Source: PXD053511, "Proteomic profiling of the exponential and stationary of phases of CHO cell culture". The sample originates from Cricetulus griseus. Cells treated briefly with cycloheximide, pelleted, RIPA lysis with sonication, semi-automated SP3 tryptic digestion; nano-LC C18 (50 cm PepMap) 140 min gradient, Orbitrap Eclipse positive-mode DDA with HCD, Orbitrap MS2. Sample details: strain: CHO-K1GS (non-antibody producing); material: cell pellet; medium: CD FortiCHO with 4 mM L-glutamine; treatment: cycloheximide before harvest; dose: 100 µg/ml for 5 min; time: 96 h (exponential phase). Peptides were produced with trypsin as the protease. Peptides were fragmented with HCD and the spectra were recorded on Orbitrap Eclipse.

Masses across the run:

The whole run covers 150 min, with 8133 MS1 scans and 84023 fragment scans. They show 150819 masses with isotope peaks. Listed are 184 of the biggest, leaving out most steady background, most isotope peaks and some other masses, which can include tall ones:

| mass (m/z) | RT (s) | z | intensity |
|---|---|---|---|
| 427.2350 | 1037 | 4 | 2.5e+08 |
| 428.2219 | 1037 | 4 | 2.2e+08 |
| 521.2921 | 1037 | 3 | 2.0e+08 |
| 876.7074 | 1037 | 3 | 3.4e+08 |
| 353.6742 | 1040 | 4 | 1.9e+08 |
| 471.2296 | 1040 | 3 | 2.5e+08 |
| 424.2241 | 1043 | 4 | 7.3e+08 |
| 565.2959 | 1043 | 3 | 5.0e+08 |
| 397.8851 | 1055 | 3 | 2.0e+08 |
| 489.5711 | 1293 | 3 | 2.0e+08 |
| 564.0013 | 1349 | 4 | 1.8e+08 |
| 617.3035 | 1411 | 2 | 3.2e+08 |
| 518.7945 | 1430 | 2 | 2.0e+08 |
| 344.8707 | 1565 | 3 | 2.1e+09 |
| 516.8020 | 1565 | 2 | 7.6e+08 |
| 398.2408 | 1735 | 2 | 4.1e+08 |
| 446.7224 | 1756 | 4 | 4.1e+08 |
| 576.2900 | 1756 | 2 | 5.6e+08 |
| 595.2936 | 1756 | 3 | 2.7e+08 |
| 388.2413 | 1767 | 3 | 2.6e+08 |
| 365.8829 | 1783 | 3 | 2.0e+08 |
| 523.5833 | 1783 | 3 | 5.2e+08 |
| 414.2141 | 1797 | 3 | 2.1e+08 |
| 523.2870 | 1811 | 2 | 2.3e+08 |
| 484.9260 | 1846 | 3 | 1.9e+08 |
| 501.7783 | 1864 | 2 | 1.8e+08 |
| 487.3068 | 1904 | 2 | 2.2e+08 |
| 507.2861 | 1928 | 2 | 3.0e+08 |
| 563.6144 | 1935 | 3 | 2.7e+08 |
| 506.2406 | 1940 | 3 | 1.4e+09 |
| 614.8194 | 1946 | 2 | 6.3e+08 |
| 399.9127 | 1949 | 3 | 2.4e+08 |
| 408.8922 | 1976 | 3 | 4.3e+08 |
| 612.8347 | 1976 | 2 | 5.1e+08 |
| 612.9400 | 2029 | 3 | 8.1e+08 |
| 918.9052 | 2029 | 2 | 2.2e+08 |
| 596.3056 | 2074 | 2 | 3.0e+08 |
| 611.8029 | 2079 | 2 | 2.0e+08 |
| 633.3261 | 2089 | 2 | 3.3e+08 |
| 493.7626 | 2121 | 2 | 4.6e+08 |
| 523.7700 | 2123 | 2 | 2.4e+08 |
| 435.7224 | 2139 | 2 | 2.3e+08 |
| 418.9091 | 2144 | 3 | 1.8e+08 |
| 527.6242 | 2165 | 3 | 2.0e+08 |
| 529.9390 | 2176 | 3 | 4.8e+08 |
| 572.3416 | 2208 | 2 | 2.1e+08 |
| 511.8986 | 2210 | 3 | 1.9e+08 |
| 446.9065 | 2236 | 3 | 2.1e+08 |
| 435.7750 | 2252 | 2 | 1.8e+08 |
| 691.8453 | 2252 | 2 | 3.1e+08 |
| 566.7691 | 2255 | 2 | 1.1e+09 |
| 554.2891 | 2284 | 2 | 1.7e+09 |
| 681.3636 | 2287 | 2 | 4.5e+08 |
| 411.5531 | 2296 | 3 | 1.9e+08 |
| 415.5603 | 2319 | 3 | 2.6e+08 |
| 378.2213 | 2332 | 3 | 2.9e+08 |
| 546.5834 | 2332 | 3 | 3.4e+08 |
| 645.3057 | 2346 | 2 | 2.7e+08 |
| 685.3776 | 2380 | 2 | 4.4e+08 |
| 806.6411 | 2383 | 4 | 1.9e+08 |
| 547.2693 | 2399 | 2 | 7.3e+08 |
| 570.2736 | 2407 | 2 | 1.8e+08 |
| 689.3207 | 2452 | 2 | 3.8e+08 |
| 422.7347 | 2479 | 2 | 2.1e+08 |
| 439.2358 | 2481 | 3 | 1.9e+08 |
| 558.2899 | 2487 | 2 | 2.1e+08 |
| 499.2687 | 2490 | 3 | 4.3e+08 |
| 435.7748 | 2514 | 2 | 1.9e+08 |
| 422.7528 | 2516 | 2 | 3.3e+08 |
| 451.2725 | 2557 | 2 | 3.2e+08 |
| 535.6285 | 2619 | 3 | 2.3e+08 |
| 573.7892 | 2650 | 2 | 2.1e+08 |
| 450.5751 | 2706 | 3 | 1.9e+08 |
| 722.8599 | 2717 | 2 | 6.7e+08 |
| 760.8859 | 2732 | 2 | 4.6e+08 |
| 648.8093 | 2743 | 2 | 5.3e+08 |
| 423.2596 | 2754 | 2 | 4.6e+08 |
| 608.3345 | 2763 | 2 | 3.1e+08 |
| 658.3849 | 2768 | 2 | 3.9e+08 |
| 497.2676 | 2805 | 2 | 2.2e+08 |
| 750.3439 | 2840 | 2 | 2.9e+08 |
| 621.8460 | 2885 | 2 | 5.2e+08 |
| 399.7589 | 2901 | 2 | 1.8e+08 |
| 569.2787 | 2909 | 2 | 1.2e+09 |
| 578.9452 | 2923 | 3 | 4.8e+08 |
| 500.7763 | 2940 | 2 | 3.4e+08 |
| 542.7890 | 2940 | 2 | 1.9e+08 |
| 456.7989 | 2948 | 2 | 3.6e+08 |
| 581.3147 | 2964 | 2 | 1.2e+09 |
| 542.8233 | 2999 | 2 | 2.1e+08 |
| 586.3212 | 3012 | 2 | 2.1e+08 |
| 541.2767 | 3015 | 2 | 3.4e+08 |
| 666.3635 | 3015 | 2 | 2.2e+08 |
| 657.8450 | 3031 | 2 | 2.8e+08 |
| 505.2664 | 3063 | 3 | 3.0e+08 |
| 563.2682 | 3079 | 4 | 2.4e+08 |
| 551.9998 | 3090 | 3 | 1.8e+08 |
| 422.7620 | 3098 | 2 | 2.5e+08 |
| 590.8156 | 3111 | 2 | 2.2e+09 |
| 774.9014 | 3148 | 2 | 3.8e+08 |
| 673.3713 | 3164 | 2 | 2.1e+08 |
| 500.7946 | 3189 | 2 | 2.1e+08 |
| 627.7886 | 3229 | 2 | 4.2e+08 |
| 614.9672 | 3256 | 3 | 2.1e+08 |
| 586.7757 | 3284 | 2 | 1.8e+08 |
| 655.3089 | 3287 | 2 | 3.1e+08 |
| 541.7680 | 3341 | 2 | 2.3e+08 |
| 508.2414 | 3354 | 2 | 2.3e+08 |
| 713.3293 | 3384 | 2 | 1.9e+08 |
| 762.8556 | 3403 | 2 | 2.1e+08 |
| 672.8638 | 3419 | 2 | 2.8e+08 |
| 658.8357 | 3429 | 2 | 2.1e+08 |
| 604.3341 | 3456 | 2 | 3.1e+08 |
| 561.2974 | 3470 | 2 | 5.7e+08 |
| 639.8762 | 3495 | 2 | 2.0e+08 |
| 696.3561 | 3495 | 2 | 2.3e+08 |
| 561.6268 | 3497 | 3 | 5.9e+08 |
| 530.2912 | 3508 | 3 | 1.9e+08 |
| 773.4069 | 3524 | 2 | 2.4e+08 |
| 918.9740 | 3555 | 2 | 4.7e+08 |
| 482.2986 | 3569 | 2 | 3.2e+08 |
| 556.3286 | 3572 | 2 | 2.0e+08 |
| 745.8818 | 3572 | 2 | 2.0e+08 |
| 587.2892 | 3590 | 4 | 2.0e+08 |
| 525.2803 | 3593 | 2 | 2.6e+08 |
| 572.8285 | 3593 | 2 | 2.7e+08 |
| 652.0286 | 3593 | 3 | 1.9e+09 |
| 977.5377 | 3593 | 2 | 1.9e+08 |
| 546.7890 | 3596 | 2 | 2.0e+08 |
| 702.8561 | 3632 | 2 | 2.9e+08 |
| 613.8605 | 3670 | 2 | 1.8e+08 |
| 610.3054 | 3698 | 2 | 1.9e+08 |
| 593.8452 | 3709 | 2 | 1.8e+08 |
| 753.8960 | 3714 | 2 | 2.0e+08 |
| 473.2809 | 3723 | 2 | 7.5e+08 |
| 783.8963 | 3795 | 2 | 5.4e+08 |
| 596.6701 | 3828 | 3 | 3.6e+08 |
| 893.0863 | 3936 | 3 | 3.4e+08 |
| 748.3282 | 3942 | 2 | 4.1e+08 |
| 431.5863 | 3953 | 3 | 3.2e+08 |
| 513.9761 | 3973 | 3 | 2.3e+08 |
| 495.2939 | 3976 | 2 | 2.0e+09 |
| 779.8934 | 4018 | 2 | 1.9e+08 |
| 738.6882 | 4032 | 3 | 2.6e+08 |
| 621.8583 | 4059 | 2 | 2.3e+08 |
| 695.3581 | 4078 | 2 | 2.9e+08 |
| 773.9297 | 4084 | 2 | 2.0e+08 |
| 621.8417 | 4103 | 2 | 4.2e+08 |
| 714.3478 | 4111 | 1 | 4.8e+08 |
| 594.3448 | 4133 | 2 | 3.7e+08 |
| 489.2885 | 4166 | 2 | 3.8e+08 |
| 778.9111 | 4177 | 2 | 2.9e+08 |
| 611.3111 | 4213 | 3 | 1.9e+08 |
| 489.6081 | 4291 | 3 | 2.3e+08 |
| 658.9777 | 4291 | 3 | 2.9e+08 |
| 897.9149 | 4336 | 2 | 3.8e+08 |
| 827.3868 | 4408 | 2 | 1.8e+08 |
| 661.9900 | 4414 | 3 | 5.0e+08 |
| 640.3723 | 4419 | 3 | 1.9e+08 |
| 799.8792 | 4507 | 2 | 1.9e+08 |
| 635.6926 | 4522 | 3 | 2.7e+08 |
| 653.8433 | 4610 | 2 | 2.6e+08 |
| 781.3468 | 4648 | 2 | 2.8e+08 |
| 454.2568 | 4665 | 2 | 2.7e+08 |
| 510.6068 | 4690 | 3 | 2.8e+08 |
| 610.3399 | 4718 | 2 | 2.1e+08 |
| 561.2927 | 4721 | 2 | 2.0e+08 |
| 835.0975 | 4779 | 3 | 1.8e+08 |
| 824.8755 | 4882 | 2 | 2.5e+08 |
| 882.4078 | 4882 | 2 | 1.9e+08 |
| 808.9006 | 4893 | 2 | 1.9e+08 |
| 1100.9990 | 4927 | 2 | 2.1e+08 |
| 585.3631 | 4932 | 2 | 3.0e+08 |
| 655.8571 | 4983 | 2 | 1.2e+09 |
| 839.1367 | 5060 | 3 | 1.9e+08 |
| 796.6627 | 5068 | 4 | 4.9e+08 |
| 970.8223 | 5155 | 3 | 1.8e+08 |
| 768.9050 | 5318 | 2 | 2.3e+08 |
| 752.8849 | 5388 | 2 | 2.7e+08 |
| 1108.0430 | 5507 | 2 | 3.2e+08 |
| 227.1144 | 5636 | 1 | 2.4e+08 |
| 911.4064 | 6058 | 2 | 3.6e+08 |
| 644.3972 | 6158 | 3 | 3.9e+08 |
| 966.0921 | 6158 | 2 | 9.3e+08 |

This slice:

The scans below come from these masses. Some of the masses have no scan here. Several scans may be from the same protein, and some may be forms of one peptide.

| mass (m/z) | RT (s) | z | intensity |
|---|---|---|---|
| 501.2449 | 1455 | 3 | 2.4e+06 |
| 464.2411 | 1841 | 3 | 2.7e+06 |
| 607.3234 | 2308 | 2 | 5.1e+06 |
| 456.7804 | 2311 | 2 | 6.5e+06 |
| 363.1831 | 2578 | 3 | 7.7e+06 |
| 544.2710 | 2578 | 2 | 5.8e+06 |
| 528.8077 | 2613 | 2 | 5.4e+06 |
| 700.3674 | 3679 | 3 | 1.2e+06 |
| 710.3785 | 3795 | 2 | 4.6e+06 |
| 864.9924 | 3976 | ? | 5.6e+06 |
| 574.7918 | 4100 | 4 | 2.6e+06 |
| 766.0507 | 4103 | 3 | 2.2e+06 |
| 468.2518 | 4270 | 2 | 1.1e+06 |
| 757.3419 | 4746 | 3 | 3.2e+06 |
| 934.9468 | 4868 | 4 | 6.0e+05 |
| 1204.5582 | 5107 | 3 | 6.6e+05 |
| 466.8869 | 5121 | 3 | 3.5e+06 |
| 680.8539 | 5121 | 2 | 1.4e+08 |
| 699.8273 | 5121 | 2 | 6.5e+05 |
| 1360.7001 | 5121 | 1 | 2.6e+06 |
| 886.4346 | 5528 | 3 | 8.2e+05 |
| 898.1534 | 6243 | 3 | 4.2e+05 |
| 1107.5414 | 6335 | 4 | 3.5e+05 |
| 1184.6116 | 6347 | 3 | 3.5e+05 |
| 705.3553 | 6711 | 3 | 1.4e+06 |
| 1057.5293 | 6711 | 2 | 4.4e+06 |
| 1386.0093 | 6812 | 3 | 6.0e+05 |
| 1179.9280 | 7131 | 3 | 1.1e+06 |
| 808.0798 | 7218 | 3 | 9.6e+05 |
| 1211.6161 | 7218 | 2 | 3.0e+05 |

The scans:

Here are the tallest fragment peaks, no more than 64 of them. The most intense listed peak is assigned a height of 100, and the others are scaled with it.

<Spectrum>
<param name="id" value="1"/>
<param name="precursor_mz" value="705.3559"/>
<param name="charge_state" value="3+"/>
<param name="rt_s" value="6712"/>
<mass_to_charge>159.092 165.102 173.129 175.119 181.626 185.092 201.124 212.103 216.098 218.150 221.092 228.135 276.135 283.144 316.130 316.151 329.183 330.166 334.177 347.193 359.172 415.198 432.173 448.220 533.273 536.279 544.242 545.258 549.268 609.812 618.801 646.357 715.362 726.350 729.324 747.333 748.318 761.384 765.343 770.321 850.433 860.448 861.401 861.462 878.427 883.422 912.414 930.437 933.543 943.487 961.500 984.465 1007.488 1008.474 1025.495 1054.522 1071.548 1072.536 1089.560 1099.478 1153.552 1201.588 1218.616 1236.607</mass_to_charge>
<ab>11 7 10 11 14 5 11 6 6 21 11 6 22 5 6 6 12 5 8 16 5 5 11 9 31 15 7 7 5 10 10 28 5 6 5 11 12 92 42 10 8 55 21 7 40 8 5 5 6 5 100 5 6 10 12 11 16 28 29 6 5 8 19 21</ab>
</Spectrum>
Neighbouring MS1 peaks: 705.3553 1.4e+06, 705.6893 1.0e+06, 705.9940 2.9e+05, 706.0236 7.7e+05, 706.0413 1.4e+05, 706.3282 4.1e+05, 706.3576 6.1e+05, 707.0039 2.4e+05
Peptide candidates:
- YGINTTDIFQTVDLWEAK (prob. 0.99)
From: Transgelin (Tagln2, G3H7Z2)
What each peak is:
y8	961.500
y6	761.384
y7	860.448
b7	765.343
b8	878.427
y4	533.273
y9	1089.560
y9-NH3	1072.536
y5	646.357
int FQ	276.135
b8-NH3	861.401
y2	218.150
y10-H2O	1218.616
y9-H2O	1071.548
y3	347.193
y9-H2O++	536.279
b7-NH3	748.318
b9	1025.495
y3-H2O	329.183
int NTTD	432.173
W immonium	159.092
b7-H2O	747.333
b2	221.092
y2-NH3	201.124
y10-H2O++	609.812
b9-NH3	1008.474
b4	448.220
a8	850.433
b3	334.177
int DLWE	544.242
int IN	228.135
b9-H2O	1007.488
int NT	216.098
int TVD	316.151
int WE	316.130
b10	1153.552
b5	549.268
y3-NH3	330.166
int DLW	415.198
y8-H2O	943.487

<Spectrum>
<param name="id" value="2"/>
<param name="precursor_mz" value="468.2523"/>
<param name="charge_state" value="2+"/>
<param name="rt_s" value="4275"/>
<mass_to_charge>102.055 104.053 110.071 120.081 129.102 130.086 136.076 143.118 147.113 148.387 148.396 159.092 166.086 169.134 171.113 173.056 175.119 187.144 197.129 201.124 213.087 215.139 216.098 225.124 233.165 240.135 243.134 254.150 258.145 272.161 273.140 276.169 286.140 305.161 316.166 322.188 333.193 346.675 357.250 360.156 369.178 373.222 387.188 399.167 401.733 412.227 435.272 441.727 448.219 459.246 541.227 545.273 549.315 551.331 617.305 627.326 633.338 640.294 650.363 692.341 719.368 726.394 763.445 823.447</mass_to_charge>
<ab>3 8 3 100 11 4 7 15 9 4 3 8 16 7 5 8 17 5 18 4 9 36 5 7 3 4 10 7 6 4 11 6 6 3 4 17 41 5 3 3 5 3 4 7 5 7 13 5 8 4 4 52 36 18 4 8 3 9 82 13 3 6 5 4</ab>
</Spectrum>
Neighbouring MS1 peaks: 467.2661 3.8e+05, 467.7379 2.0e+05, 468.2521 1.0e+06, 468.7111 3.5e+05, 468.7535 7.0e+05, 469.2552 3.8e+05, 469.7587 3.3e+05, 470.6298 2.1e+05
Peptide candidates:
- DGLTNIFR (prob. 0.99)
From: All-trans retinoic acid-induced differentiation factor (Atraid, A0A8C2MMN9)
What each peak is:
F immonium	120.081
y5	650.363
y4	549.315
int LT	215.139
int LT-H2O	197.129
y2	322.188
y1	175.119
int GL-CO	143.118
y3	435.272
b2	173.056
int GLT-H2O	254.150
b3	286.140
a3	258.145
int LT-CO	187.144
b4-H2O	369.178
y6	763.445
y7-H2O++	401.733
int GL	171.113
int TN	216.098
b4	387.188
int GLT	272.161
p-H2O++	459.246
y5-NH3	633.338
y6-H2O++	373.222
y2-NH3	305.161

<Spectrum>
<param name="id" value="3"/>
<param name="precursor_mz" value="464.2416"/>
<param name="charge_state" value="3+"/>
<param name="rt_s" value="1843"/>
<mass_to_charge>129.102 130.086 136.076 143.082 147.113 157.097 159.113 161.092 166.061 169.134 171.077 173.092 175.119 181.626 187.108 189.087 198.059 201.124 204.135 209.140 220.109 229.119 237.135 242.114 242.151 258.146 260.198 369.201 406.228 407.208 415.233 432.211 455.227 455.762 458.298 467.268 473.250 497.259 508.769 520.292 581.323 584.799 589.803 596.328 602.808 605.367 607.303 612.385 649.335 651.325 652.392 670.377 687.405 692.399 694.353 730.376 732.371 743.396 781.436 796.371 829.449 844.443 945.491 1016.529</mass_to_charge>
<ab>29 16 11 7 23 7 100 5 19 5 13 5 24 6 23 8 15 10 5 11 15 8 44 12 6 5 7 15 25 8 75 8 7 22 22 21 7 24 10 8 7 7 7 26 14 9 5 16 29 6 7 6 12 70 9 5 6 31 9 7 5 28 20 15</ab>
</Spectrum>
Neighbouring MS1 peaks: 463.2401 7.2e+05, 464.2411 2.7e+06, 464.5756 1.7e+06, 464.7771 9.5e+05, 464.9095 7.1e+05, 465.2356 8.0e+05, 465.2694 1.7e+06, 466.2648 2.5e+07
Peptide candidates:
- SVSTATTFVQGHR (prob. 0.99)
From: DnaJ homolog subfamily B member 2 isoform X3 (Dnajb2, A0A9J7FAE4)
What each peak is:
a2	159.113
y6	743.396
y7	844.443
y5	596.328
y4	497.259
y1	175.119
b2	187.108
y8	945.491
y3	369.201
y9	1016.529
y11++	602.808
y9++	508.769
y8++	473.250

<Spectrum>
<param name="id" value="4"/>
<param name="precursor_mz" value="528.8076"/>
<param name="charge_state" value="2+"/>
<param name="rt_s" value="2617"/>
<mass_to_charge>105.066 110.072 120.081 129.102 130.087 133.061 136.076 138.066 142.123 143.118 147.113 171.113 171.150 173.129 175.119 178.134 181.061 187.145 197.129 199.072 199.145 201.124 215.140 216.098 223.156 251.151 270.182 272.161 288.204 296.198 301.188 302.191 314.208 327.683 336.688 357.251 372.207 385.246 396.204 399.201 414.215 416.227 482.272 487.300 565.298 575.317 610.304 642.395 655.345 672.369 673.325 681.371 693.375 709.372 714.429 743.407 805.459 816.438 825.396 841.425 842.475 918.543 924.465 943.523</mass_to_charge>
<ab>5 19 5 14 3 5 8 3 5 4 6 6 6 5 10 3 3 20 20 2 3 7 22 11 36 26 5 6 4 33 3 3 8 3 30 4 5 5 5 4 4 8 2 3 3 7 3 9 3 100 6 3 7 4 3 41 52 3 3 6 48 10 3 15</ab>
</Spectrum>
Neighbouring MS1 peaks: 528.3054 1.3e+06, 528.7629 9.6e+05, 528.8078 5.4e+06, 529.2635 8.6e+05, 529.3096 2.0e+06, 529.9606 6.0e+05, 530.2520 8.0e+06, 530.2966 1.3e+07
Peptide candidates:
- ITVAPGTLER (prob. 0.99)
From: Host cell factor 1 (H671_xg20129, A0A061HY31)
What each peak is:
y6	672.369
y8	842.475
y7	743.407
b3-H2O	296.198
y6++	336.688
b2	215.140
b2-H2O	197.129
a2	187.145
y9	943.523
y1	175.119
b3	314.208
int TV	201.124
y5	575.317
int VA	171.113
int TVA	272.161
int TV-CO	173.129
y7++	372.207
b4	385.246
a4	357.251
int VA-CO	143.118
y6-NH3	655.345
y6-H2O++	327.683

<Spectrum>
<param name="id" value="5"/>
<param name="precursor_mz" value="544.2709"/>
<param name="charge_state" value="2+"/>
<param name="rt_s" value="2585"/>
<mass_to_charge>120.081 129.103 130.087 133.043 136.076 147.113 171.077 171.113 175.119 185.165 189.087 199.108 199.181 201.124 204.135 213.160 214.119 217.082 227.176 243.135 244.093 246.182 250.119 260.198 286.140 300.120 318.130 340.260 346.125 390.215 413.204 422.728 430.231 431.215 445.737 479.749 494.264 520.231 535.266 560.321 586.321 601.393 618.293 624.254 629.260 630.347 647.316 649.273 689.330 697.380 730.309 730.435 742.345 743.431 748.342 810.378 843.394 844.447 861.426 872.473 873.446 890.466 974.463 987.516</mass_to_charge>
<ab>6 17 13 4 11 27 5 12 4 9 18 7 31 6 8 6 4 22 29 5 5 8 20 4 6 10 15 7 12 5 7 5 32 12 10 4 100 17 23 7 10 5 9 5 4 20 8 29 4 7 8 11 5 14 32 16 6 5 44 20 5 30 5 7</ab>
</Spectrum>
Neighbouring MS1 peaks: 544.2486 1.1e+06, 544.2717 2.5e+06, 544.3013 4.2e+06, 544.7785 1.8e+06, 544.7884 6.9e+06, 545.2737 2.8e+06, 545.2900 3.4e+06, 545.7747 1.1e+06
Peptide candidates:
- ENFHNWLK (prob. 0.90)
From: Transgelin (Tagln2, G3H7Z2)
What each peak is:
y1	147.113
p-H2O++	535.266
y1-H2O	129.103
y1-NH3	130.087
y4	560.321
y5	697.380
F immonium	120.081
b2	244.093
y6	844.447
b5-H2O	624.254
y6++	422.728
y2	260.198
y7++	479.749
Probably co-isolated: TPC(cam)EEILVK, charge 2, m/z 544.79; its peaks: b2 199.108, y2 246.182, y5 601.393, b6 730.309, y6 730.435, b7 843.394, y7 890.466, y8 987.516

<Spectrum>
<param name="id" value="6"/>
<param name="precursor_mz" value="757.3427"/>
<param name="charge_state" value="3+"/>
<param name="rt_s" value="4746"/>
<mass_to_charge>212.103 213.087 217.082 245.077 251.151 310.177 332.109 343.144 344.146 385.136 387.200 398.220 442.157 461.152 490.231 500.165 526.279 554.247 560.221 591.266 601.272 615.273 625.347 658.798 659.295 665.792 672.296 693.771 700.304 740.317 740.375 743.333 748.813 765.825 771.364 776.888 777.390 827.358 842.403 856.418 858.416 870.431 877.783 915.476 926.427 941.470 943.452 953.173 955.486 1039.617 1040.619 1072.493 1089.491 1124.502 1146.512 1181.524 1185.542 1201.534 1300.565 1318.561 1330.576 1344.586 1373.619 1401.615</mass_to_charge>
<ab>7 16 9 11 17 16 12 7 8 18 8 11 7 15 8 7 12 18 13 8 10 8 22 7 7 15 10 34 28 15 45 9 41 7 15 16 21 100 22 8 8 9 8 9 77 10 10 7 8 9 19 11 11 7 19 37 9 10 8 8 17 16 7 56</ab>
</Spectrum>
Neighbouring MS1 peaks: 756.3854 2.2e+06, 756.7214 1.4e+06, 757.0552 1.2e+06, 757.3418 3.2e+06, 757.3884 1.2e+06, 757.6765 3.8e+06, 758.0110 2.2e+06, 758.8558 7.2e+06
Peptide candidates:
- LHFGAVDPDGDGYVSWDEYK (prob. 0.99)
From: 45 kDa calcium-binding protein (H671_2g6108, A0A061IKQ5)
What each peak is:
y6	827.358
y7	926.427
b7	740.375
b12	1181.524
b6	625.347
y9	1146.512
int DPDG	385.136
y4	554.247
b2	251.151
y2	310.177
b13	1344.586
int DP	213.087
b5	526.279
y8	1089.491
b3	398.220
int DE	245.077
int DE-CO	217.082
y11	1318.561
b12++	591.266
y13++	765.825
b11	1124.502
int PDGDG	442.157

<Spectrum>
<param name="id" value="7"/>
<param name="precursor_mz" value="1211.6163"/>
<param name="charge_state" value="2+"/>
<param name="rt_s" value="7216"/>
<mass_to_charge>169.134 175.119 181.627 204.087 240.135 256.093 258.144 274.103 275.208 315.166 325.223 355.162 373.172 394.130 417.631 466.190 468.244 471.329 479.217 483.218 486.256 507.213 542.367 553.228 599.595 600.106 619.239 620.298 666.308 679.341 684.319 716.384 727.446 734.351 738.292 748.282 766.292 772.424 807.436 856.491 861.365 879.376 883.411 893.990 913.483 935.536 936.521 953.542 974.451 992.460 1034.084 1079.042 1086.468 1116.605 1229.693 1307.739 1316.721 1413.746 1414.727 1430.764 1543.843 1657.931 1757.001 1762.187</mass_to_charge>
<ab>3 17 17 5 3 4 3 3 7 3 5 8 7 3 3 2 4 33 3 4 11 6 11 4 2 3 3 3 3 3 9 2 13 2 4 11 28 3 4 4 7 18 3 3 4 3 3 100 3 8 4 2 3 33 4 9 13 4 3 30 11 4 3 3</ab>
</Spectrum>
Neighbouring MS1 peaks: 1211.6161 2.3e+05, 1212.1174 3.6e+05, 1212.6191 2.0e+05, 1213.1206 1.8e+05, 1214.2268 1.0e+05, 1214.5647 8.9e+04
Peptide candidates:
- DGTVLC(triox)ELINSLYPEGQAPVKK (prob. 0.90)
From: Transgelin (Tagln2, G3H7Z2)
What each peak is:
y9	953.542
y4	471.329
y10	1116.605
y13	1430.764
b7	766.292
b8	879.376
y7	727.446
y12	1316.721
y5	542.367
y14	1543.843
b5	486.256
b7-H2O	748.282
b9	992.460
b4-H2O	355.162
b4	373.172
y2	275.208
b8-H2O	861.365
int LC(triox)EL	507.213
int PVK	325.223
b3-H2O	256.093
y13-NH3	1413.746
int PEGQA	483.218
y11	1229.693
b5-H2O	468.244
y8	856.491
y9-NH3	936.521
b9-H2O	974.451
int GTV	258.144
y14++	772.424
b3	274.103
y9-H2O	935.536
b6-H2O	619.239
int INS	315.166
int LC(triox)E	394.130
int GTV-H2O	240.135

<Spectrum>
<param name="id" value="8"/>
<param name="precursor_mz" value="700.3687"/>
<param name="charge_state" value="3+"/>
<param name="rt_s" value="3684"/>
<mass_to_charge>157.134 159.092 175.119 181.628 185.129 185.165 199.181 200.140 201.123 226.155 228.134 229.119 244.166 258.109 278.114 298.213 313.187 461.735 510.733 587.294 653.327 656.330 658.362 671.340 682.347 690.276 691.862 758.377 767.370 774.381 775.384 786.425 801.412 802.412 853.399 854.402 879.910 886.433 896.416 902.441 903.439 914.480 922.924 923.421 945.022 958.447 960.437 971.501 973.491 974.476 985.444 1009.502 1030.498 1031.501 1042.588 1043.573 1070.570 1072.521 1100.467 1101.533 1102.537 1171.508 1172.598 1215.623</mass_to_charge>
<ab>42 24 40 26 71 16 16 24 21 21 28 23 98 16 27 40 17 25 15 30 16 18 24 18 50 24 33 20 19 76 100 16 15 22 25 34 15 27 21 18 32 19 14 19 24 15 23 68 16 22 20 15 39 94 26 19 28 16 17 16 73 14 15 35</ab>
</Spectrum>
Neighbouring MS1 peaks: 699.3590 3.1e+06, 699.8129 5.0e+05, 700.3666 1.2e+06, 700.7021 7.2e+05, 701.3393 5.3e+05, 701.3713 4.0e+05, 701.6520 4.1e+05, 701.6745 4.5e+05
Peptide candidates:
- QEAAASLVTSAVGQQNGNVVR (prob. 0.90)
From: Host cell factor 1 (H671_xg20129, A0A061HY31)
What each peak is:
y9	971.501
y1	175.119
y10	1070.570
y6	658.362
y8	914.480
b7	671.340
b2	258.109
y7	786.425
b7-H2O	653.327
Probably co-isolated: AILAGAQPIEEMR, charge 2, m/z 699.88; its peaks: b2 185.129, b3 298.213, y6 774.381, y7 902.441, y9 1030.498, y10 1101.533

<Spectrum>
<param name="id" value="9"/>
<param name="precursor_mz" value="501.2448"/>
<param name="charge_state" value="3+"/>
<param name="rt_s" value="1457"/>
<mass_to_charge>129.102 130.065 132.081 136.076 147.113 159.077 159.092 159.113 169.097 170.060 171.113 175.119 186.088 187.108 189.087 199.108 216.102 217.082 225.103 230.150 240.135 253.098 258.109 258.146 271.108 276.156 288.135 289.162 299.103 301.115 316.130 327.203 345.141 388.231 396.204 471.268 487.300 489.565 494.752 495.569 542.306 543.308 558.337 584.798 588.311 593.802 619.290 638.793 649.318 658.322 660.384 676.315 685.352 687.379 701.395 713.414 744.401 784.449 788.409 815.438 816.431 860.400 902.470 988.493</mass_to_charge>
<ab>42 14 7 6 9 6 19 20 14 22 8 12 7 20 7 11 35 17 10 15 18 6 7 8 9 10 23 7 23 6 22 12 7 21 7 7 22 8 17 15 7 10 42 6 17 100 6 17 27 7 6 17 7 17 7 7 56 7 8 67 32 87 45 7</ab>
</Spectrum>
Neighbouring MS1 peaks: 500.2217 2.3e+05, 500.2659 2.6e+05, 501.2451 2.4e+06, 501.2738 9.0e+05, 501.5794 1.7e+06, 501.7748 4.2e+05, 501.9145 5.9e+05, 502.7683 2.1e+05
Peptide candidates:
- WEPTKPSPSSEEK (prob. 0.99)
From: DnaJ homolog subfamily B member 2 isoform X3 (Dnajb2, A0A9J7FAE4)
What each peak is:
y11++	593.802
y8	860.400
y1-H2O	129.102
y12-H2O++	649.318
a2	288.135
b2	316.130
W immonium	159.092
y9++	494.752
y6	676.315
p-NH3+++	495.569
int PTK	327.203
y2	276.156
y1	147.113
y2-H2O	258.146
y12++	658.322
y9	988.493
y11+++	396.204
y11-H2O++	584.798
Probably co-isolated: VSAGEAVVNR, charge 2, m/z 501.27; its peaks: y1 175.119, b2 187.108, y2 289.162, y3 388.231, y4 487.300, y5 558.337, y6 687.379, y7 744.401, y8 815.438, y9 902.470

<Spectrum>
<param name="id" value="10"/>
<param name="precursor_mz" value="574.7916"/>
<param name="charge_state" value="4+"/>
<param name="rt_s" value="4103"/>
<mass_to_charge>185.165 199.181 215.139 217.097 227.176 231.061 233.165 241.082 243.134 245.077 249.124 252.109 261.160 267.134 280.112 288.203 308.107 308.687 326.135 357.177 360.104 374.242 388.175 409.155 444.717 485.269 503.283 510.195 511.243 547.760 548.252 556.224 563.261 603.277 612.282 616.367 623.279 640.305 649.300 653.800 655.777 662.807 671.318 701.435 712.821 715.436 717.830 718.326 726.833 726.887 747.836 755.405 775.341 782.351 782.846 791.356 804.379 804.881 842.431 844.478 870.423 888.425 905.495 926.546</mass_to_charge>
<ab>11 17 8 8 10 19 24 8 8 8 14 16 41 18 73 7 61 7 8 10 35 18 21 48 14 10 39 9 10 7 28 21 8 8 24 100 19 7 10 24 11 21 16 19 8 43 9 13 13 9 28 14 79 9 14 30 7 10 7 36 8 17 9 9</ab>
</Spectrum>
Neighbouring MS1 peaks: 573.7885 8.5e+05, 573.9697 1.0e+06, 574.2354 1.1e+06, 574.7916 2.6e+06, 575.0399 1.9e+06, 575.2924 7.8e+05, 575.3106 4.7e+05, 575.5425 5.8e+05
Peptide candidates:
- NHEELKVDEETQEVLENLK (prob. 0.99)
From: 45 kDa calcium-binding protein (H671_2g6108, A0A061IKQ5)
What each peak is:
y5	616.367
y6	715.436
y4	503.283
y7	844.478
b13++	791.356
b11-H2O++	653.800
b10++	612.282
b11++	662.807
b5	623.279
y3	374.242
b15-H2O++	888.425
b2	252.109
b13-NH3++	782.846
b12++	726.833
b12-NH3++	718.326
int QEV	357.177
y4-H2O	485.269
b4	510.195
b13-H2O++	782.351
b12-H2O++	717.830
b10-H2O++	603.277
b9++	547.760
y5++	308.687
Probably co-isolated: KGVLFGVPGAFTPGC(cam)SK, charge 3, m/z 574.64; its peaks: y5 548.252, y6 649.300, b7 701.435, b10 926.546

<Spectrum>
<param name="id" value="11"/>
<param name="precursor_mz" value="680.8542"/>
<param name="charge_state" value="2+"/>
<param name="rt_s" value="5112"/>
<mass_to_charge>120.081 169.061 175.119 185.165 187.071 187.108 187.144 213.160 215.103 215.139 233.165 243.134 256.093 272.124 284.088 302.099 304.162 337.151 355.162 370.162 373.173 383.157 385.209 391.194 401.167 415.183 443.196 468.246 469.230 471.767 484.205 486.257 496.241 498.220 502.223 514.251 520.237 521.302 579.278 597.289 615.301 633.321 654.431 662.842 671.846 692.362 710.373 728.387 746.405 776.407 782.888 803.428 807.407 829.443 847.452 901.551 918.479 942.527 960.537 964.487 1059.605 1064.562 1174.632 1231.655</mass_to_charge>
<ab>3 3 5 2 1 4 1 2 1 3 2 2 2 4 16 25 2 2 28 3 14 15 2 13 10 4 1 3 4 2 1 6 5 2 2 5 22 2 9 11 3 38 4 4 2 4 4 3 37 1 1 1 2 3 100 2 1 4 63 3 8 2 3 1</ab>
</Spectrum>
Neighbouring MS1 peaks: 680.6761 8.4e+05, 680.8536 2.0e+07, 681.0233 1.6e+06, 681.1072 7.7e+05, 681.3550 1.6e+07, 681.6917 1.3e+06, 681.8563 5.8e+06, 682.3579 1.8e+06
Peptide candidates:
- EGDVLTLLESER (prob. 0.99)
From: Small ribosomal subunit protein eS28 (Rps28, G3I5R2)
What each peak is:
y7	847.452
y8	960.537
y5	633.321
y6	746.405
b3	302.099
y4	520.237
b3-H2O	284.088
b4-H2O	383.157
a4	373.173
y3	391.194
b6-H2O	597.289
b4	401.167
y9	1059.605
a5	486.257
b5	514.251
y1	175.119
b5-H2O	496.241
y8-H2O	942.527
b7-H2O	710.373
int GDV	272.124
int DV-CO	187.108
y10	1174.632
int LT	215.139
b6	615.301
y7-H2O	829.443
b7	728.387
b2-H2O	169.061
int LE	243.134
int VL	213.160
int GDVL	385.209
y2	304.162
y4-H2O	502.223
y8-H2O++	471.767
int VL-CO	185.165
p-H2O++	671.846
y9-H2O++	521.302
y11	1231.655
int DV	215.103
b2	187.071
int LT-CO	187.144

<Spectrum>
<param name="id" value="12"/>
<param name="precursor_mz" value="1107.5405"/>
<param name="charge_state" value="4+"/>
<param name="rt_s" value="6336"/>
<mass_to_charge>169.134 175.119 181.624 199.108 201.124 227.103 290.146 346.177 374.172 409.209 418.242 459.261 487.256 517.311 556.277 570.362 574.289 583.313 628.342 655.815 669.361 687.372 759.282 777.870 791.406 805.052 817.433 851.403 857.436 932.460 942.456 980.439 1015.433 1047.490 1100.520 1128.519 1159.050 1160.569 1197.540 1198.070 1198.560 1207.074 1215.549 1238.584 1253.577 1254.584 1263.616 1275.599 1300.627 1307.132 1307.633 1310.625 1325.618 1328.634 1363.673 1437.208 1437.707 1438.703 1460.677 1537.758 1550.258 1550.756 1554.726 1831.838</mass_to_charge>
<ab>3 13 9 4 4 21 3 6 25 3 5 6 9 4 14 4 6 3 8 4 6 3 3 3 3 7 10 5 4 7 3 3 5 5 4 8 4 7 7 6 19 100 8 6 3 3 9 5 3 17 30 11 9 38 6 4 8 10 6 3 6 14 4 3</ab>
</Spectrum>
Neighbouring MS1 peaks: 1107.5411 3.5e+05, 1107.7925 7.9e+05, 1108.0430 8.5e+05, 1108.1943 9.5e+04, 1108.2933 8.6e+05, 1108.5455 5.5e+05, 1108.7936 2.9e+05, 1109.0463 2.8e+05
Peptide candidates:
- DLDQDGDKQLSLPEFISLPVGTVENQQGQDIDDNWVKDR (prob. 0.99)
From: 45 kDa calcium-binding protein (H671_2g6108, A0A061IKQ5)
What each peak is:
y21++	1207.074
b12	1328.634
y23++ isotope	1307.633
int PEF	374.172
int PE	227.103
y21-NH3++	1198.560
y23++	1307.132
y27++ isotope	1550.756
y1	175.119
b12-H2O	1310.625
y6	817.433
y22++	1263.616
int LPEF	487.256
y25++ isotope	1437.707
b11	1215.549
b10	1128.519
y21+++	805.052
y9	1160.569
b11-H2O	1197.540
y7	932.460
int PEFIS	574.289
y27++	1550.258
y21-H2O++	1198.070
y12	1460.677
y24++	1363.673
y3	418.242
y10	1275.599
y8	1047.490
b9	1015.433
b15++	851.403
a10	1100.520
y25++	1437.208
int PE-CO	199.108
y4	517.311
a2	201.124
b12-H2O++	655.815
b14	1554.726
b7	759.282
y2	290.146
y16++	980.439
int PVGTVE	583.313
b14++	777.870
b17-H2O++	942.456
int PEFISL	687.372

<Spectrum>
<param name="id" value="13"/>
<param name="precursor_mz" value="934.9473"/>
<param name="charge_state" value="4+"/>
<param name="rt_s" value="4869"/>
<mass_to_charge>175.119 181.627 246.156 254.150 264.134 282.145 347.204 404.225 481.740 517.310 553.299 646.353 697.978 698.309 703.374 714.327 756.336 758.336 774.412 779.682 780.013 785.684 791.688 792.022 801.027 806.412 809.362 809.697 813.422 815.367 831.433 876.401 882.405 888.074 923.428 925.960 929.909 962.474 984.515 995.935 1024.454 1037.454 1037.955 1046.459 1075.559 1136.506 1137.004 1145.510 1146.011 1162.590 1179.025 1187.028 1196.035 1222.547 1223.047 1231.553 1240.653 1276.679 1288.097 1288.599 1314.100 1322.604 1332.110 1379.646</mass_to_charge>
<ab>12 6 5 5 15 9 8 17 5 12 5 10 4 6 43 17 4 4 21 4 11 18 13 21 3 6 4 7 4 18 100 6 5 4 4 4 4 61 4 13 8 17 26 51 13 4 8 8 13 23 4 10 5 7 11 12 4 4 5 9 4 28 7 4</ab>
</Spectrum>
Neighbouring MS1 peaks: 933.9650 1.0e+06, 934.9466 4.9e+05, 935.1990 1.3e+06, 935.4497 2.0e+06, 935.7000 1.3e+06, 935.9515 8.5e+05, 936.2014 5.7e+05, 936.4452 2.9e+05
Peptide candidates:
- DMPTGHQLETYHTYTTNTPTTALSIMGAGELGTAR (prob. 0.99)
From: Host cell factor 1 (H671_xg20129, A0A061HY31)
What each peak is:
y9	831.433
y10	962.474
b18++	1046.459
y7	703.374
b24-H2O++	1322.604
b18-NH3++	1037.955
y12	1162.590
y8	774.412
b18-H2O++	1037.454
y4	404.225
b17++	995.935
y11	1075.559
b20++ isotope	1146.011
b22++	1231.553
y5	517.310
y1	175.119
b22-NH3++	1223.047
y6	646.353
b21-H2O++	1187.028
b23++ isotope	1288.599
b20-NH3++	1137.004
b20++	1145.510
y3	347.204
b22-H2O++	1222.547
b18+++ isotope	698.309
y10++	481.740
b21++	1196.035
b23++	1288.097
y2	246.156
b25-NH3++	1379.646
y9-H2O	813.422
b18+++	697.978
b24+++	888.074
b13++	756.336
b20-H2O++	1136.506
b16-H2O++	929.909

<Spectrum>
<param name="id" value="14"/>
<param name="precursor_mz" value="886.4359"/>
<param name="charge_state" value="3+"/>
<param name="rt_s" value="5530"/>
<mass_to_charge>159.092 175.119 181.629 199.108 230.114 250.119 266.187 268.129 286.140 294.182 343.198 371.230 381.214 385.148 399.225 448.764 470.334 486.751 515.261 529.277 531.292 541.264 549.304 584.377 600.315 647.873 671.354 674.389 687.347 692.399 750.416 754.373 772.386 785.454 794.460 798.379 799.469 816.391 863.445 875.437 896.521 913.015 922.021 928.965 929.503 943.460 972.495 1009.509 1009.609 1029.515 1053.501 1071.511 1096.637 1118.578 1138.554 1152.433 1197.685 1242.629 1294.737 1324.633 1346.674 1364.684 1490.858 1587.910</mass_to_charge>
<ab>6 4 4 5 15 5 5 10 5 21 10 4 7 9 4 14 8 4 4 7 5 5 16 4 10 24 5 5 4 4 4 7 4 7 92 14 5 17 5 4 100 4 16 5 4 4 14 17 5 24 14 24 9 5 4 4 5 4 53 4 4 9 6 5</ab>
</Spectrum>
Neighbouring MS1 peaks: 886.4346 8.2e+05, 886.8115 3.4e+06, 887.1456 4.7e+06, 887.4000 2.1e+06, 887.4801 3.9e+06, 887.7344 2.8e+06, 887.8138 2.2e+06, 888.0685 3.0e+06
Peptide candidates:
- EGLTGAGSVPSQTETGGVGPGFTFTFR (prob. 0.90)
From: DnaJ homolog subfamily B member 2 isoform X3 (Dnajb2, A0A9J7FAE4)
What each peak is:
y9	1029.515
y8	972.495
b9-H2O	754.373
y5	671.354
y1	175.119
y8++	486.751
b9	772.386
y12	1242.629
y9++	515.261
y18++	943.460
y7	875.437
Probably co-isolated: TQLWASEPGTPPVPTSLPSQNPILK, charge 3, m/z 886.81; its peaks: b2 230.114, b3 343.198, y4 470.334, b4 529.277, y5 584.377, b5 600.315, b6 687.347, y7 799.469, b7 816.391, y8 896.521, y9 1009.609, b10 1071.511, y10 1096.637, y11 1197.685, y12 1294.737, b13 1364.684, y14 1490.858, y15 1587.910

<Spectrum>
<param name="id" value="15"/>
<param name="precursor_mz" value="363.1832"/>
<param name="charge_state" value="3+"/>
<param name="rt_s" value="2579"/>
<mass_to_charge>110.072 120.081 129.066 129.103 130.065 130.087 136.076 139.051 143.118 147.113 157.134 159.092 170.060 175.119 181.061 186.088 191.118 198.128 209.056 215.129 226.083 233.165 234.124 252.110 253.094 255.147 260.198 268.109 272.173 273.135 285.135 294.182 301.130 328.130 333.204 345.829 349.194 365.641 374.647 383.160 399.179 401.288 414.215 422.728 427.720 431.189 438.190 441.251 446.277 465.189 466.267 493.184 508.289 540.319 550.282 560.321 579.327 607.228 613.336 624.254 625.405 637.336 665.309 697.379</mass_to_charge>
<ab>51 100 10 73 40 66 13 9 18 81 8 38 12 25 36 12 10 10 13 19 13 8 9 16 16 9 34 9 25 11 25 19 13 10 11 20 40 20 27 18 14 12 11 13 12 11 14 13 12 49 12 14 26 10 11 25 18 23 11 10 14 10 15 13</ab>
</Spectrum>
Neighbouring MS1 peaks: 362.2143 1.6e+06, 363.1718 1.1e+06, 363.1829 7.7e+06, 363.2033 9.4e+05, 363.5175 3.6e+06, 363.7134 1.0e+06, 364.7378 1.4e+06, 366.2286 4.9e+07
Same neutral mass as scan 5, at another charge and at about the same time. The peaks in common include that scan's y1, y2, y4, y5 and y6++.
Peptide candidates:
- ENFHNWLK (prob. 0.99)
From: Transgelin (Tagln2, G3H7Z2)
What each peak is:
F immonium	120.081
y1	147.113
y1-H2O	129.103
y1-NH3	130.087
H immonium	110.072
y5++	349.194
W immonium	159.092
y2	260.198
y4	560.321
y3-NH3++	215.129
int HNW	438.190
int NFH	399.179
y5	697.379
y6++	422.728
b2-H2O	226.083
y3	446.277
y6-NH3++	414.215
b5-H2O	624.254

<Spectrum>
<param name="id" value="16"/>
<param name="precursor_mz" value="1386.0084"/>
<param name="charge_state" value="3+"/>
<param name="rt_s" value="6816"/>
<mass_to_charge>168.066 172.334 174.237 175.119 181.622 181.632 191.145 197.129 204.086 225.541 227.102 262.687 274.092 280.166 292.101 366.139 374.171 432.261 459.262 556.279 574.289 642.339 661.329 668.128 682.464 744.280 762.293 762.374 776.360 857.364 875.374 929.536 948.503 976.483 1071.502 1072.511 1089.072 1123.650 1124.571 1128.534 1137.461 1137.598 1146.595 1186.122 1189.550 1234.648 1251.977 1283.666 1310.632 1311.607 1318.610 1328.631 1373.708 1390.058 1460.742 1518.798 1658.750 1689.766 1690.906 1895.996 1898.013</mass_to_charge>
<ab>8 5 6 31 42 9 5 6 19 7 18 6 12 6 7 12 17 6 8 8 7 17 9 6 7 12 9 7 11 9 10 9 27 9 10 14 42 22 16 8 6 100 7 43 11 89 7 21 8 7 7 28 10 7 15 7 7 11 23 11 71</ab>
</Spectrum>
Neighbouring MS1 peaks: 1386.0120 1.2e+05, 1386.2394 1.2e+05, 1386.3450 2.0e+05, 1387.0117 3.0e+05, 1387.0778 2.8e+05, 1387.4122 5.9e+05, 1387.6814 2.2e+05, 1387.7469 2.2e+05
Relative to scan 12, the neutral mass is about 271.13 Da lighter. Recurring here: scan 12's b10 and b12. Shifted by that mass, divided by the ion's charge: that scan's y7 to 661.329 (y5 here), y8 to 776.360 (y6 here), y12 to 1189.550 (y10 here), y21++ to 1071.502 (y19++ here).
Peptide candidates:
- DLDQDGDKQLSLPEFISLPVGTVENQQGQDIDDNWVK (prob. 0.60)
From: 45 kDa calcium-binding protein (H671_2g6108, A0A061IKQ5), if the peptide is right
What each peak is:
b23++	1234.648
b12	1328.631
y6	776.360
y10	1189.550
y19++	1071.502
y5	661.329
b10	1128.534
b12-H2O	1310.632
b12-NH3	1311.607
y3	432.261

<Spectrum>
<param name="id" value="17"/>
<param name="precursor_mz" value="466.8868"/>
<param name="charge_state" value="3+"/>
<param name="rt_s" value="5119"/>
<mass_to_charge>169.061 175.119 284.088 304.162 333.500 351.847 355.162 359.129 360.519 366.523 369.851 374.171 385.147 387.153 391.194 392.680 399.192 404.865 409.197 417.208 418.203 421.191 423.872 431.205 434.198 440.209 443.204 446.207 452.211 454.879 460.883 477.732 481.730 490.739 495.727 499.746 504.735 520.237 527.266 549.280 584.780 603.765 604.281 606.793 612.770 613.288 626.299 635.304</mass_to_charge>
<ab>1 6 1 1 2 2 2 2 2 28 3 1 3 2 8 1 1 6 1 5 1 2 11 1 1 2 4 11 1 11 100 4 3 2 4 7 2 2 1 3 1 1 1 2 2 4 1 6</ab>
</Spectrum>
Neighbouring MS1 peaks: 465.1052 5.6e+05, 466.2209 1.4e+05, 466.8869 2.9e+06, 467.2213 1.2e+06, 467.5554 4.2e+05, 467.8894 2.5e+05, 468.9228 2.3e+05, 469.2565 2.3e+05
Relative to scan 11, this peptide measures about 37.94 Da heavier. The peaks in common include that scan's y1, y2 and y3.
Peptide candidates:
- EGDVLTLLESER with a calcium ion in place of two protons (+37.947 Da); the site is not settled (prob. 0.90)
From: Small ribosomal subunit protein eS28 (Rps28, G3I5R2)
What each peak is:
p-H2O+++	460.883
y9+++	366.523
y11+++	423.872
y3	391.194
y8++	499.746
y10+++	404.865
y11++	635.304
y1	175.119
y7++	443.204
y9++	549.280
y10++	606.793
y8-H2O++	490.739
y2	304.162
b2-H2O	169.061
b3-H2O	284.088
y3-NH3	374.171
y11-H2O++	626.299
y7-H2O++	434.198
y6++	392.680

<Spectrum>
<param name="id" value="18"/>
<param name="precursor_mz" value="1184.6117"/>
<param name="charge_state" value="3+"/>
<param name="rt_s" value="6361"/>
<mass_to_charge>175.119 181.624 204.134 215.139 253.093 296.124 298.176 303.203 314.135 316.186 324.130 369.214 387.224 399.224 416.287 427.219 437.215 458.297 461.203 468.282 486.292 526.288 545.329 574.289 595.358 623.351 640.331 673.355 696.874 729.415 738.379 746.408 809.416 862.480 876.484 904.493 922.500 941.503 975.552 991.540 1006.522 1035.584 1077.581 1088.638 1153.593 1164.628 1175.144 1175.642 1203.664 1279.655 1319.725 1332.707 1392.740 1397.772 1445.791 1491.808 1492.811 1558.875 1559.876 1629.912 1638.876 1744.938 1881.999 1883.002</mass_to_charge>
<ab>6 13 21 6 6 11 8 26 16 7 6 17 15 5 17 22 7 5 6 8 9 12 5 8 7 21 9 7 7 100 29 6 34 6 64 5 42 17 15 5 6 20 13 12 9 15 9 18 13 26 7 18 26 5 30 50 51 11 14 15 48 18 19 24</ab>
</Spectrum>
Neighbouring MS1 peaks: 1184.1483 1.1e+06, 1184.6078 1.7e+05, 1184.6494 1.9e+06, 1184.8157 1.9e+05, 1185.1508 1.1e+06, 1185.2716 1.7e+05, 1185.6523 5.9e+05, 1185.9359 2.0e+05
Peptide candidates: unidentified

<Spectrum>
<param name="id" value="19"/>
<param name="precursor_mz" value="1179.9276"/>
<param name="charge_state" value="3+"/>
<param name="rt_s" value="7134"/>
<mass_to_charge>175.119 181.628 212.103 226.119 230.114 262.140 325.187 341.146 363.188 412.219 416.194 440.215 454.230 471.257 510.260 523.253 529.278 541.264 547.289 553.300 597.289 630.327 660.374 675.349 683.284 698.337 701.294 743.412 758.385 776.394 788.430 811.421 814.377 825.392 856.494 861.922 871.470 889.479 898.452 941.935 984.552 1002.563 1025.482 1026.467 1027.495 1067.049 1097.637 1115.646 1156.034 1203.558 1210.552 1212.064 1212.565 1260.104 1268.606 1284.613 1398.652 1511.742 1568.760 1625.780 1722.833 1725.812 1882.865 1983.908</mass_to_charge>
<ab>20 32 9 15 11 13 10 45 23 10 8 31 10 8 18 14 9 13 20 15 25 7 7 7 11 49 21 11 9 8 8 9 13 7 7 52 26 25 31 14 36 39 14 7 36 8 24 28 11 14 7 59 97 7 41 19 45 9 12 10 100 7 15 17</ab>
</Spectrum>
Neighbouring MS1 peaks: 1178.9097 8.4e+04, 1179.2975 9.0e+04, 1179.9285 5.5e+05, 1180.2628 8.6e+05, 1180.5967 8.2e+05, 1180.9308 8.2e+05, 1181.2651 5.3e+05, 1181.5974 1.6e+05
Peptide candidates:
- GFTQLQTLILPQDVTC(cam)PGGINAWESITSFTDK (prob. 0.99)
From: All-trans retinoic acid-induced differentiation factor (Atraid, A0A8C2MMN9)
What each peak is:
y16	1722.833
y22++ isotope	1212.565
y22++	1212.064
y16++	861.922
y6	698.337
int PQD	341.146
y12	1398.652
y23++	1268.606
b9	1002.563
y9	1027.495
b9-H2O	984.552
int PQDV	440.215
y8	898.452
b10	1115.646
b8-H2O	871.470
y5	597.289
b8	889.479
b10-H2O	1097.637
y3	363.188
int PQDVTC(cam)	701.294
b5	547.289
y11	1284.613
y4	510.260
y18	1983.908
y17	1882.865
int PQ	226.119
y22-NH3++	1203.558
y17++	941.935
int PQDVT	541.264
y2	262.140
y14	1568.760
int TQ	230.114
int PGGI	325.187
int LPQD	454.230
y15	1625.780
y7	811.421
b5-H2O	529.278
b7-H2O	758.385
y13	1511.742
int PGG	212.103
b7	776.394
b4-H2O	416.194
int TQLQ	471.257
b6	675.349

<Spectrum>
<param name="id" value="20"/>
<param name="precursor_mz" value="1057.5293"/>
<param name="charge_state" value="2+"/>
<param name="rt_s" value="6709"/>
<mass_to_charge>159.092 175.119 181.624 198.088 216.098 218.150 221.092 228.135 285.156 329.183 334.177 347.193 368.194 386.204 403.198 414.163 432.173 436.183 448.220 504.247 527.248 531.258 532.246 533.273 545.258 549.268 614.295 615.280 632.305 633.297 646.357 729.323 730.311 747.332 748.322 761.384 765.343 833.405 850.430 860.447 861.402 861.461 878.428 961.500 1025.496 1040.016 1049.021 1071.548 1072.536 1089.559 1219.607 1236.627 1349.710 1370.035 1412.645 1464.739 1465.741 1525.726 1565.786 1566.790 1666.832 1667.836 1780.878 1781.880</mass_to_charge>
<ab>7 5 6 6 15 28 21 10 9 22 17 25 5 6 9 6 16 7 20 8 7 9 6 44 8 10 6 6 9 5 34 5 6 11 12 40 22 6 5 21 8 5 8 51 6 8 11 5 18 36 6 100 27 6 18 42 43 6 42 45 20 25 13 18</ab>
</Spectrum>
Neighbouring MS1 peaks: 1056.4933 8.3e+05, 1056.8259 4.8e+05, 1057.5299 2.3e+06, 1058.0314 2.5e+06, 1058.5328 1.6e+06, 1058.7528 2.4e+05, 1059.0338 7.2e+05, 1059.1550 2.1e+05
Same neutral mass as scan 1, at another charge and at about the same time. The peaks in common include that scan's y2, y3, y4, y5, y6, y7, y8 and y9.
Peptide candidates:
- YGINTTDIFQTVDLWEAK (prob. 0.99)
From: Transgelin (Tagln2, G3H7Z2)
What each peak is:
y10	1236.627
y8	961.500
y13 isotope	1566.790
y4	533.273
y12 isotope	1465.741
y12	1464.739
y13	1565.786
y6	761.384
y9	1089.559
y5	646.357
y2	218.150
y11	1349.710
y3	347.193
y14 isotope	1667.836
y3-H2O	329.183
b7	765.343
b2	221.092
y7	860.447
y14	1666.832
b4	448.220
y15 isotope	1781.880
y9-NH3	1072.536
b3	334.177
int NTTD	432.173
int NT	216.098
y15	1780.878
b7-NH3	748.322
b7-H2O	747.332
p-NH3++	1049.021
int IN	228.135
b5	549.268
b6-H2O	632.305
b5-H2O	531.258
int GIN	285.156
b8-NH3	861.402
b8	878.428
int DIFQ	504.247
W immonium	159.092
y10-NH3	1219.607
int GINT	386.204
b9	1025.496
int NT-H2O	198.088
b5-NH3	532.246
y9-H2O	1071.548
a8	850.430

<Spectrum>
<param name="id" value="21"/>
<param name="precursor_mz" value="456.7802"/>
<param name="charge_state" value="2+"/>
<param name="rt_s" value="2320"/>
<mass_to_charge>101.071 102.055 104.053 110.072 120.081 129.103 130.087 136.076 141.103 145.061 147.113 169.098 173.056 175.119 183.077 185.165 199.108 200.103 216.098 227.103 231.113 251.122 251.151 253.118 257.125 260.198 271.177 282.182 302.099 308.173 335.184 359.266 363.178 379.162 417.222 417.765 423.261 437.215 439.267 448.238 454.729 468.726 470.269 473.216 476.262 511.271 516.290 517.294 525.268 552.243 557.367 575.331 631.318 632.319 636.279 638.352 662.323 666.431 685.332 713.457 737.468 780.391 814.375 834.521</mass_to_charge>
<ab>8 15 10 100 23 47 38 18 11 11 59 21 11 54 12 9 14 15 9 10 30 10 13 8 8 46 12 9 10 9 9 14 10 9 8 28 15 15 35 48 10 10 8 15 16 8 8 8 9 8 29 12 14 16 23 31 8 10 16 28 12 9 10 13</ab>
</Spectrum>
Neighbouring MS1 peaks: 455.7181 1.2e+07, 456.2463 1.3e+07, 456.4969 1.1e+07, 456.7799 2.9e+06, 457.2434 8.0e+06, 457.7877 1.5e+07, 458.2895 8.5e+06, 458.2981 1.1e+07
Peptide candidates:
- AQGVPTVLK (prob. 0.99)
From: Host cell factor 1 (H671_xg20129, A0A061HY31)
What each peak is:
y1	147.113
y1-H2O	129.103
y2	260.198
y1-NH3	130.087
y5	557.367
y7	713.457
b2	200.103
y3	359.266
b2-NH3	183.077
b3	257.125
Q immonium	101.071
Probably co-isolated: DGELHVAEHPAGHLVLK, charge 4, m/z 456.25; its peaks: b2 173.056, b3 302.099, b5 552.243, y6 666.431, y7 737.468, y8 834.521

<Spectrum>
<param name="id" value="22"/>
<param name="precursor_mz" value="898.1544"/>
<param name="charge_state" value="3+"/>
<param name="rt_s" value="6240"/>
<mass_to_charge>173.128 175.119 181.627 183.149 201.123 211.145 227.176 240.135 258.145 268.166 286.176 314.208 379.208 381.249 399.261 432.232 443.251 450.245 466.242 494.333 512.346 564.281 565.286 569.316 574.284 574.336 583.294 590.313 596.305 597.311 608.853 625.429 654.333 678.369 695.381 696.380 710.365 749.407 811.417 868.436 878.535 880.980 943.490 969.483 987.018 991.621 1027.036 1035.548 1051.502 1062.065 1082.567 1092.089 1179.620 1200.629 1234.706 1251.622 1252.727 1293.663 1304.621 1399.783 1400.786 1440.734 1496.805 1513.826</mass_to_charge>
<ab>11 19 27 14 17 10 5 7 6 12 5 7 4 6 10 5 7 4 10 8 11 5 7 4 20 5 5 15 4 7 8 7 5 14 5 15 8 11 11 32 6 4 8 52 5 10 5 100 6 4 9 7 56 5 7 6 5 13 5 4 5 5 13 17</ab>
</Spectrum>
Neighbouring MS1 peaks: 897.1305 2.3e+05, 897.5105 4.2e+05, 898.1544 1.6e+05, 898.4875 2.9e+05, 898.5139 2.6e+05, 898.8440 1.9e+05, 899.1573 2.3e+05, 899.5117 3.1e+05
Peptide candidates:
- SLIEKPPILSSSFNPITGTMLSGFR (prob. 0.99)
From: Mediator of RNA polymerase II transcription subunit 19 (Med19, G3HRH5)
What each peak is:
y11	1179.620
y9	969.483
y8	868.436
y1	175.119
b14	1513.826
b2	201.123
y11++	590.313
int PI-CO	183.149
b14-NH3	1496.805
y12	1293.663
y7	811.417
a2	173.128
b9	991.621
y4	466.242
int PI	211.145
y10	1082.567
y6	710.365
b3	314.208
b4	443.251
int EK-H2O	240.135
b12-H2O	1234.706
int EK	258.145
b8	878.535
b5++	286.176
int LI	227.176
y13	1440.734
b11-H2O++	574.336
b12	1252.727
b13 isotope	1400.786
b13	1399.783
y3	379.208
Probably co-isolated: LTALLLPPDPIVINHVISVDPSDQK, charge 3, m/z 898.84; its peaks: b4 399.261, b5 512.346, y5 574.284, b6 625.429

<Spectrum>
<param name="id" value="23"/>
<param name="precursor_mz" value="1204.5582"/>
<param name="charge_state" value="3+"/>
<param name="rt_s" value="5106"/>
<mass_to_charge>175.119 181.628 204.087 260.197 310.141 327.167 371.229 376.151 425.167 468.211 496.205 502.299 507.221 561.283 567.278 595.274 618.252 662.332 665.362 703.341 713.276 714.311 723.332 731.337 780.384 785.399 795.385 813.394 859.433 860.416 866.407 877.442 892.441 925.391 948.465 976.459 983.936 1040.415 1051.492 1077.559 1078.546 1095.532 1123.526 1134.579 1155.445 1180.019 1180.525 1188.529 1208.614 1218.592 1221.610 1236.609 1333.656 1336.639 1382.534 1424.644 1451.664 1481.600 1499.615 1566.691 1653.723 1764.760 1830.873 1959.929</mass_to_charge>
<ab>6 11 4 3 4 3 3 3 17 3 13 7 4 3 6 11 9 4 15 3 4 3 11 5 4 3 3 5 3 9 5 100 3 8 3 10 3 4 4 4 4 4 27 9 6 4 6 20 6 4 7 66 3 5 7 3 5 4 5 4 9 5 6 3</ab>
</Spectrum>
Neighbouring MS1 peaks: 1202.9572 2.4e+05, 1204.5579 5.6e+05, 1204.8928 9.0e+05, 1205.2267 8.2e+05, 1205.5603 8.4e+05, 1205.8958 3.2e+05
Peptide candidates:
- GTSVMVTHYFLPPDDAVQSDDDSGTVPDYNQLK (prob. 0.99)
From: Host cell factor 1 (H671_xg20129, A0A061HY31)
What each peak is:
y7	877.442
b11	1236.609
b10	1123.526
y22++	1188.529
int PPDD	425.167
y5	665.362
int PPDDA	496.205
int PPDDAV	595.274
b9	976.459
y15	1653.723
y7-NH3	860.416
int PDYNQ	618.252
y10	1134.579
y4	502.299
y11	1221.610
a11	1208.614
y22-NH3++ isotope	1180.525
b17	1830.873
y12	1336.639
y13	1451.664
int PDYNQL	731.337
y16-NH3	1764.760
b16++	866.407
b8	813.394
y14	1566.691
a10	1095.532
int PPD	310.141
b11-H2O	1218.592
y9	1077.559
y6	780.384
y22-NH3++	1180.019
a8	785.399
int HYFL	561.283
int PDY	376.151
y3-NH3	371.229
y2	260.197
b12	1333.656
b8-H2O	795.385
b4-H2O	327.167
a9	948.465
y7-H2O	859.433

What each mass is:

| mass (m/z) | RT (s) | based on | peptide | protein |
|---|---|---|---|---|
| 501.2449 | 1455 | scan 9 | WEPTKPSPSSEEK | Dnajb2 |
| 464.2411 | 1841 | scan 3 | SVSTATTFVQGHR | Dnajb2 |
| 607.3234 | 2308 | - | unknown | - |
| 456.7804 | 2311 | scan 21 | AQGVPTVLK | Host cell factor 1 (A0A061HY31) |
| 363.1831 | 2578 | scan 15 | ENFHNWLK | Tagln2 |
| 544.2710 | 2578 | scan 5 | ENFHNWLK | Tagln2 |
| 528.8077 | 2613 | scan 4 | ITVAPGTLER | Host cell factor 1 (A0A061HY31) |
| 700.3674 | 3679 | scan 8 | QEAAASLVTSAVGQQNGNVVR | Host cell factor 1 (A0A061HY31) |
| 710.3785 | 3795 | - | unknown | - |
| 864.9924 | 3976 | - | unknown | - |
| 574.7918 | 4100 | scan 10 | NHEELKVDEETQEVLENLK | 45 kDa calcium-binding protein (A0A061IKQ5) |
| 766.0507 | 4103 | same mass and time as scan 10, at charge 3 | NHEELKVDEETQEVLENLK | 45 kDa calcium-binding protein (A0A061IKQ5) |
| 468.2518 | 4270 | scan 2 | DGLTNIFR | Atraid |
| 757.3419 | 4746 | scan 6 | LHFGAVDPDGDGYVSWDEYK | 45 kDa calcium-binding protein (A0A061IKQ5) |
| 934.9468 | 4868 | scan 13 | DMPTGHQLETYHTYTTNTPTTALSIMGAGELGTAR | Host cell factor 1 (A0A061HY31) |
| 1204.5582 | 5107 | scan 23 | GTSVMVTHYFLPPDDAVQSDDDSGTVPDYNQLK | Host cell factor 1 (A0A061HY31) |
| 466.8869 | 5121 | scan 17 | EGDVLTLLESER + a calcium ion in place of two protons (+37.947 Da) (site open) | Rps28 |
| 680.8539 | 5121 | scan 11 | EGDVLTLLESER | Rps28 |
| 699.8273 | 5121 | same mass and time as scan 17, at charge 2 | EGDVLTLLESER and a calcium ion in place of two protons (+37.947 Da), position not fixed by the fragments | Rps28 |
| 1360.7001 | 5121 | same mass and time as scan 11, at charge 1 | EGDVLTLLESER | Rps28 |
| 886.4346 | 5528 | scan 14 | EGLTGAGSVPSQTETGGVGPGFTFTFR | Dnajb2 |
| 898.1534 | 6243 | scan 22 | SLIEKPPILSSSFNPITGTMLSGFR | Med19 |
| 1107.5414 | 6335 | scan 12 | DLDQDGDKQLSLPEFISLPVGTVENQQGQDIDDNWVKDR | 45 kDa calcium-binding protein (A0A061IKQ5) |
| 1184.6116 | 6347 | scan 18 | unknown | - |
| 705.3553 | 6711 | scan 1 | YGINTTDIFQTVDLWEAK | Tagln2 |
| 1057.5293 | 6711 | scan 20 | YGINTTDIFQTVDLWEAK | Tagln2 |
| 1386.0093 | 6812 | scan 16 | DLDQDGDKQLSLPEFISLPVGTVENQQGQDIDDNWVK (uncertain) | 45 kDa calcium-binding protein (A0A061IKQ5), if the peptide is right |
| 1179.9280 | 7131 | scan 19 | GFTQLQTLILPQDVTC(cam)PGGINAWESITSFTDK | Atraid |
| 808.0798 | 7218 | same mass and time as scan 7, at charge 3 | DGTVLC(triox)ELINSLYPEGQAPVKK | Tagln2 |
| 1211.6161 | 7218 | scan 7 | DGTVLC(triox)ELINSLYPEGQAPVKK | Tagln2 |

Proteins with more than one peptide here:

- Scans 1, 5, 7, 15 and 20: 3 peptides of Transgelin (Tagln2, G3H7Z2). These scans cover residues 50-79 and 103-120 of its 199 residues.
- Scans 2 and 19: 2 peptides of All-trans retinoic acid-induced differentiation factor (Atraid, A0A8C2MMN9). These scans cover residues 107-146 of its 229 residues.
- Scans 3, 9 and 14: 3 peptides of DnaJ homolog subfamily B member 2 isoform X3 (Dnajb2, A0A9J7FAE4). These scans cover residues 71-97, 166-178 and 306-318 of its 325 residues.
- Scans 4, 8, 13, 21 and 23: 5 peptides of Host cell factor 1 (H671_xg20129, A0A061HY31). These scans cover residues 480-488, 1053-1073, 1147-1156, 1226-1260 and 1874-1906 of its 2315 residues.
- Scans 6, 10 and 12: 3 peptides of 45 kDa calcium-binding protein (H671_2g6108, A0A061IKQ5). These scans cover residues 176-195, 215-233 and 276-314 of its 394 residues. Scan 16 may belong here too.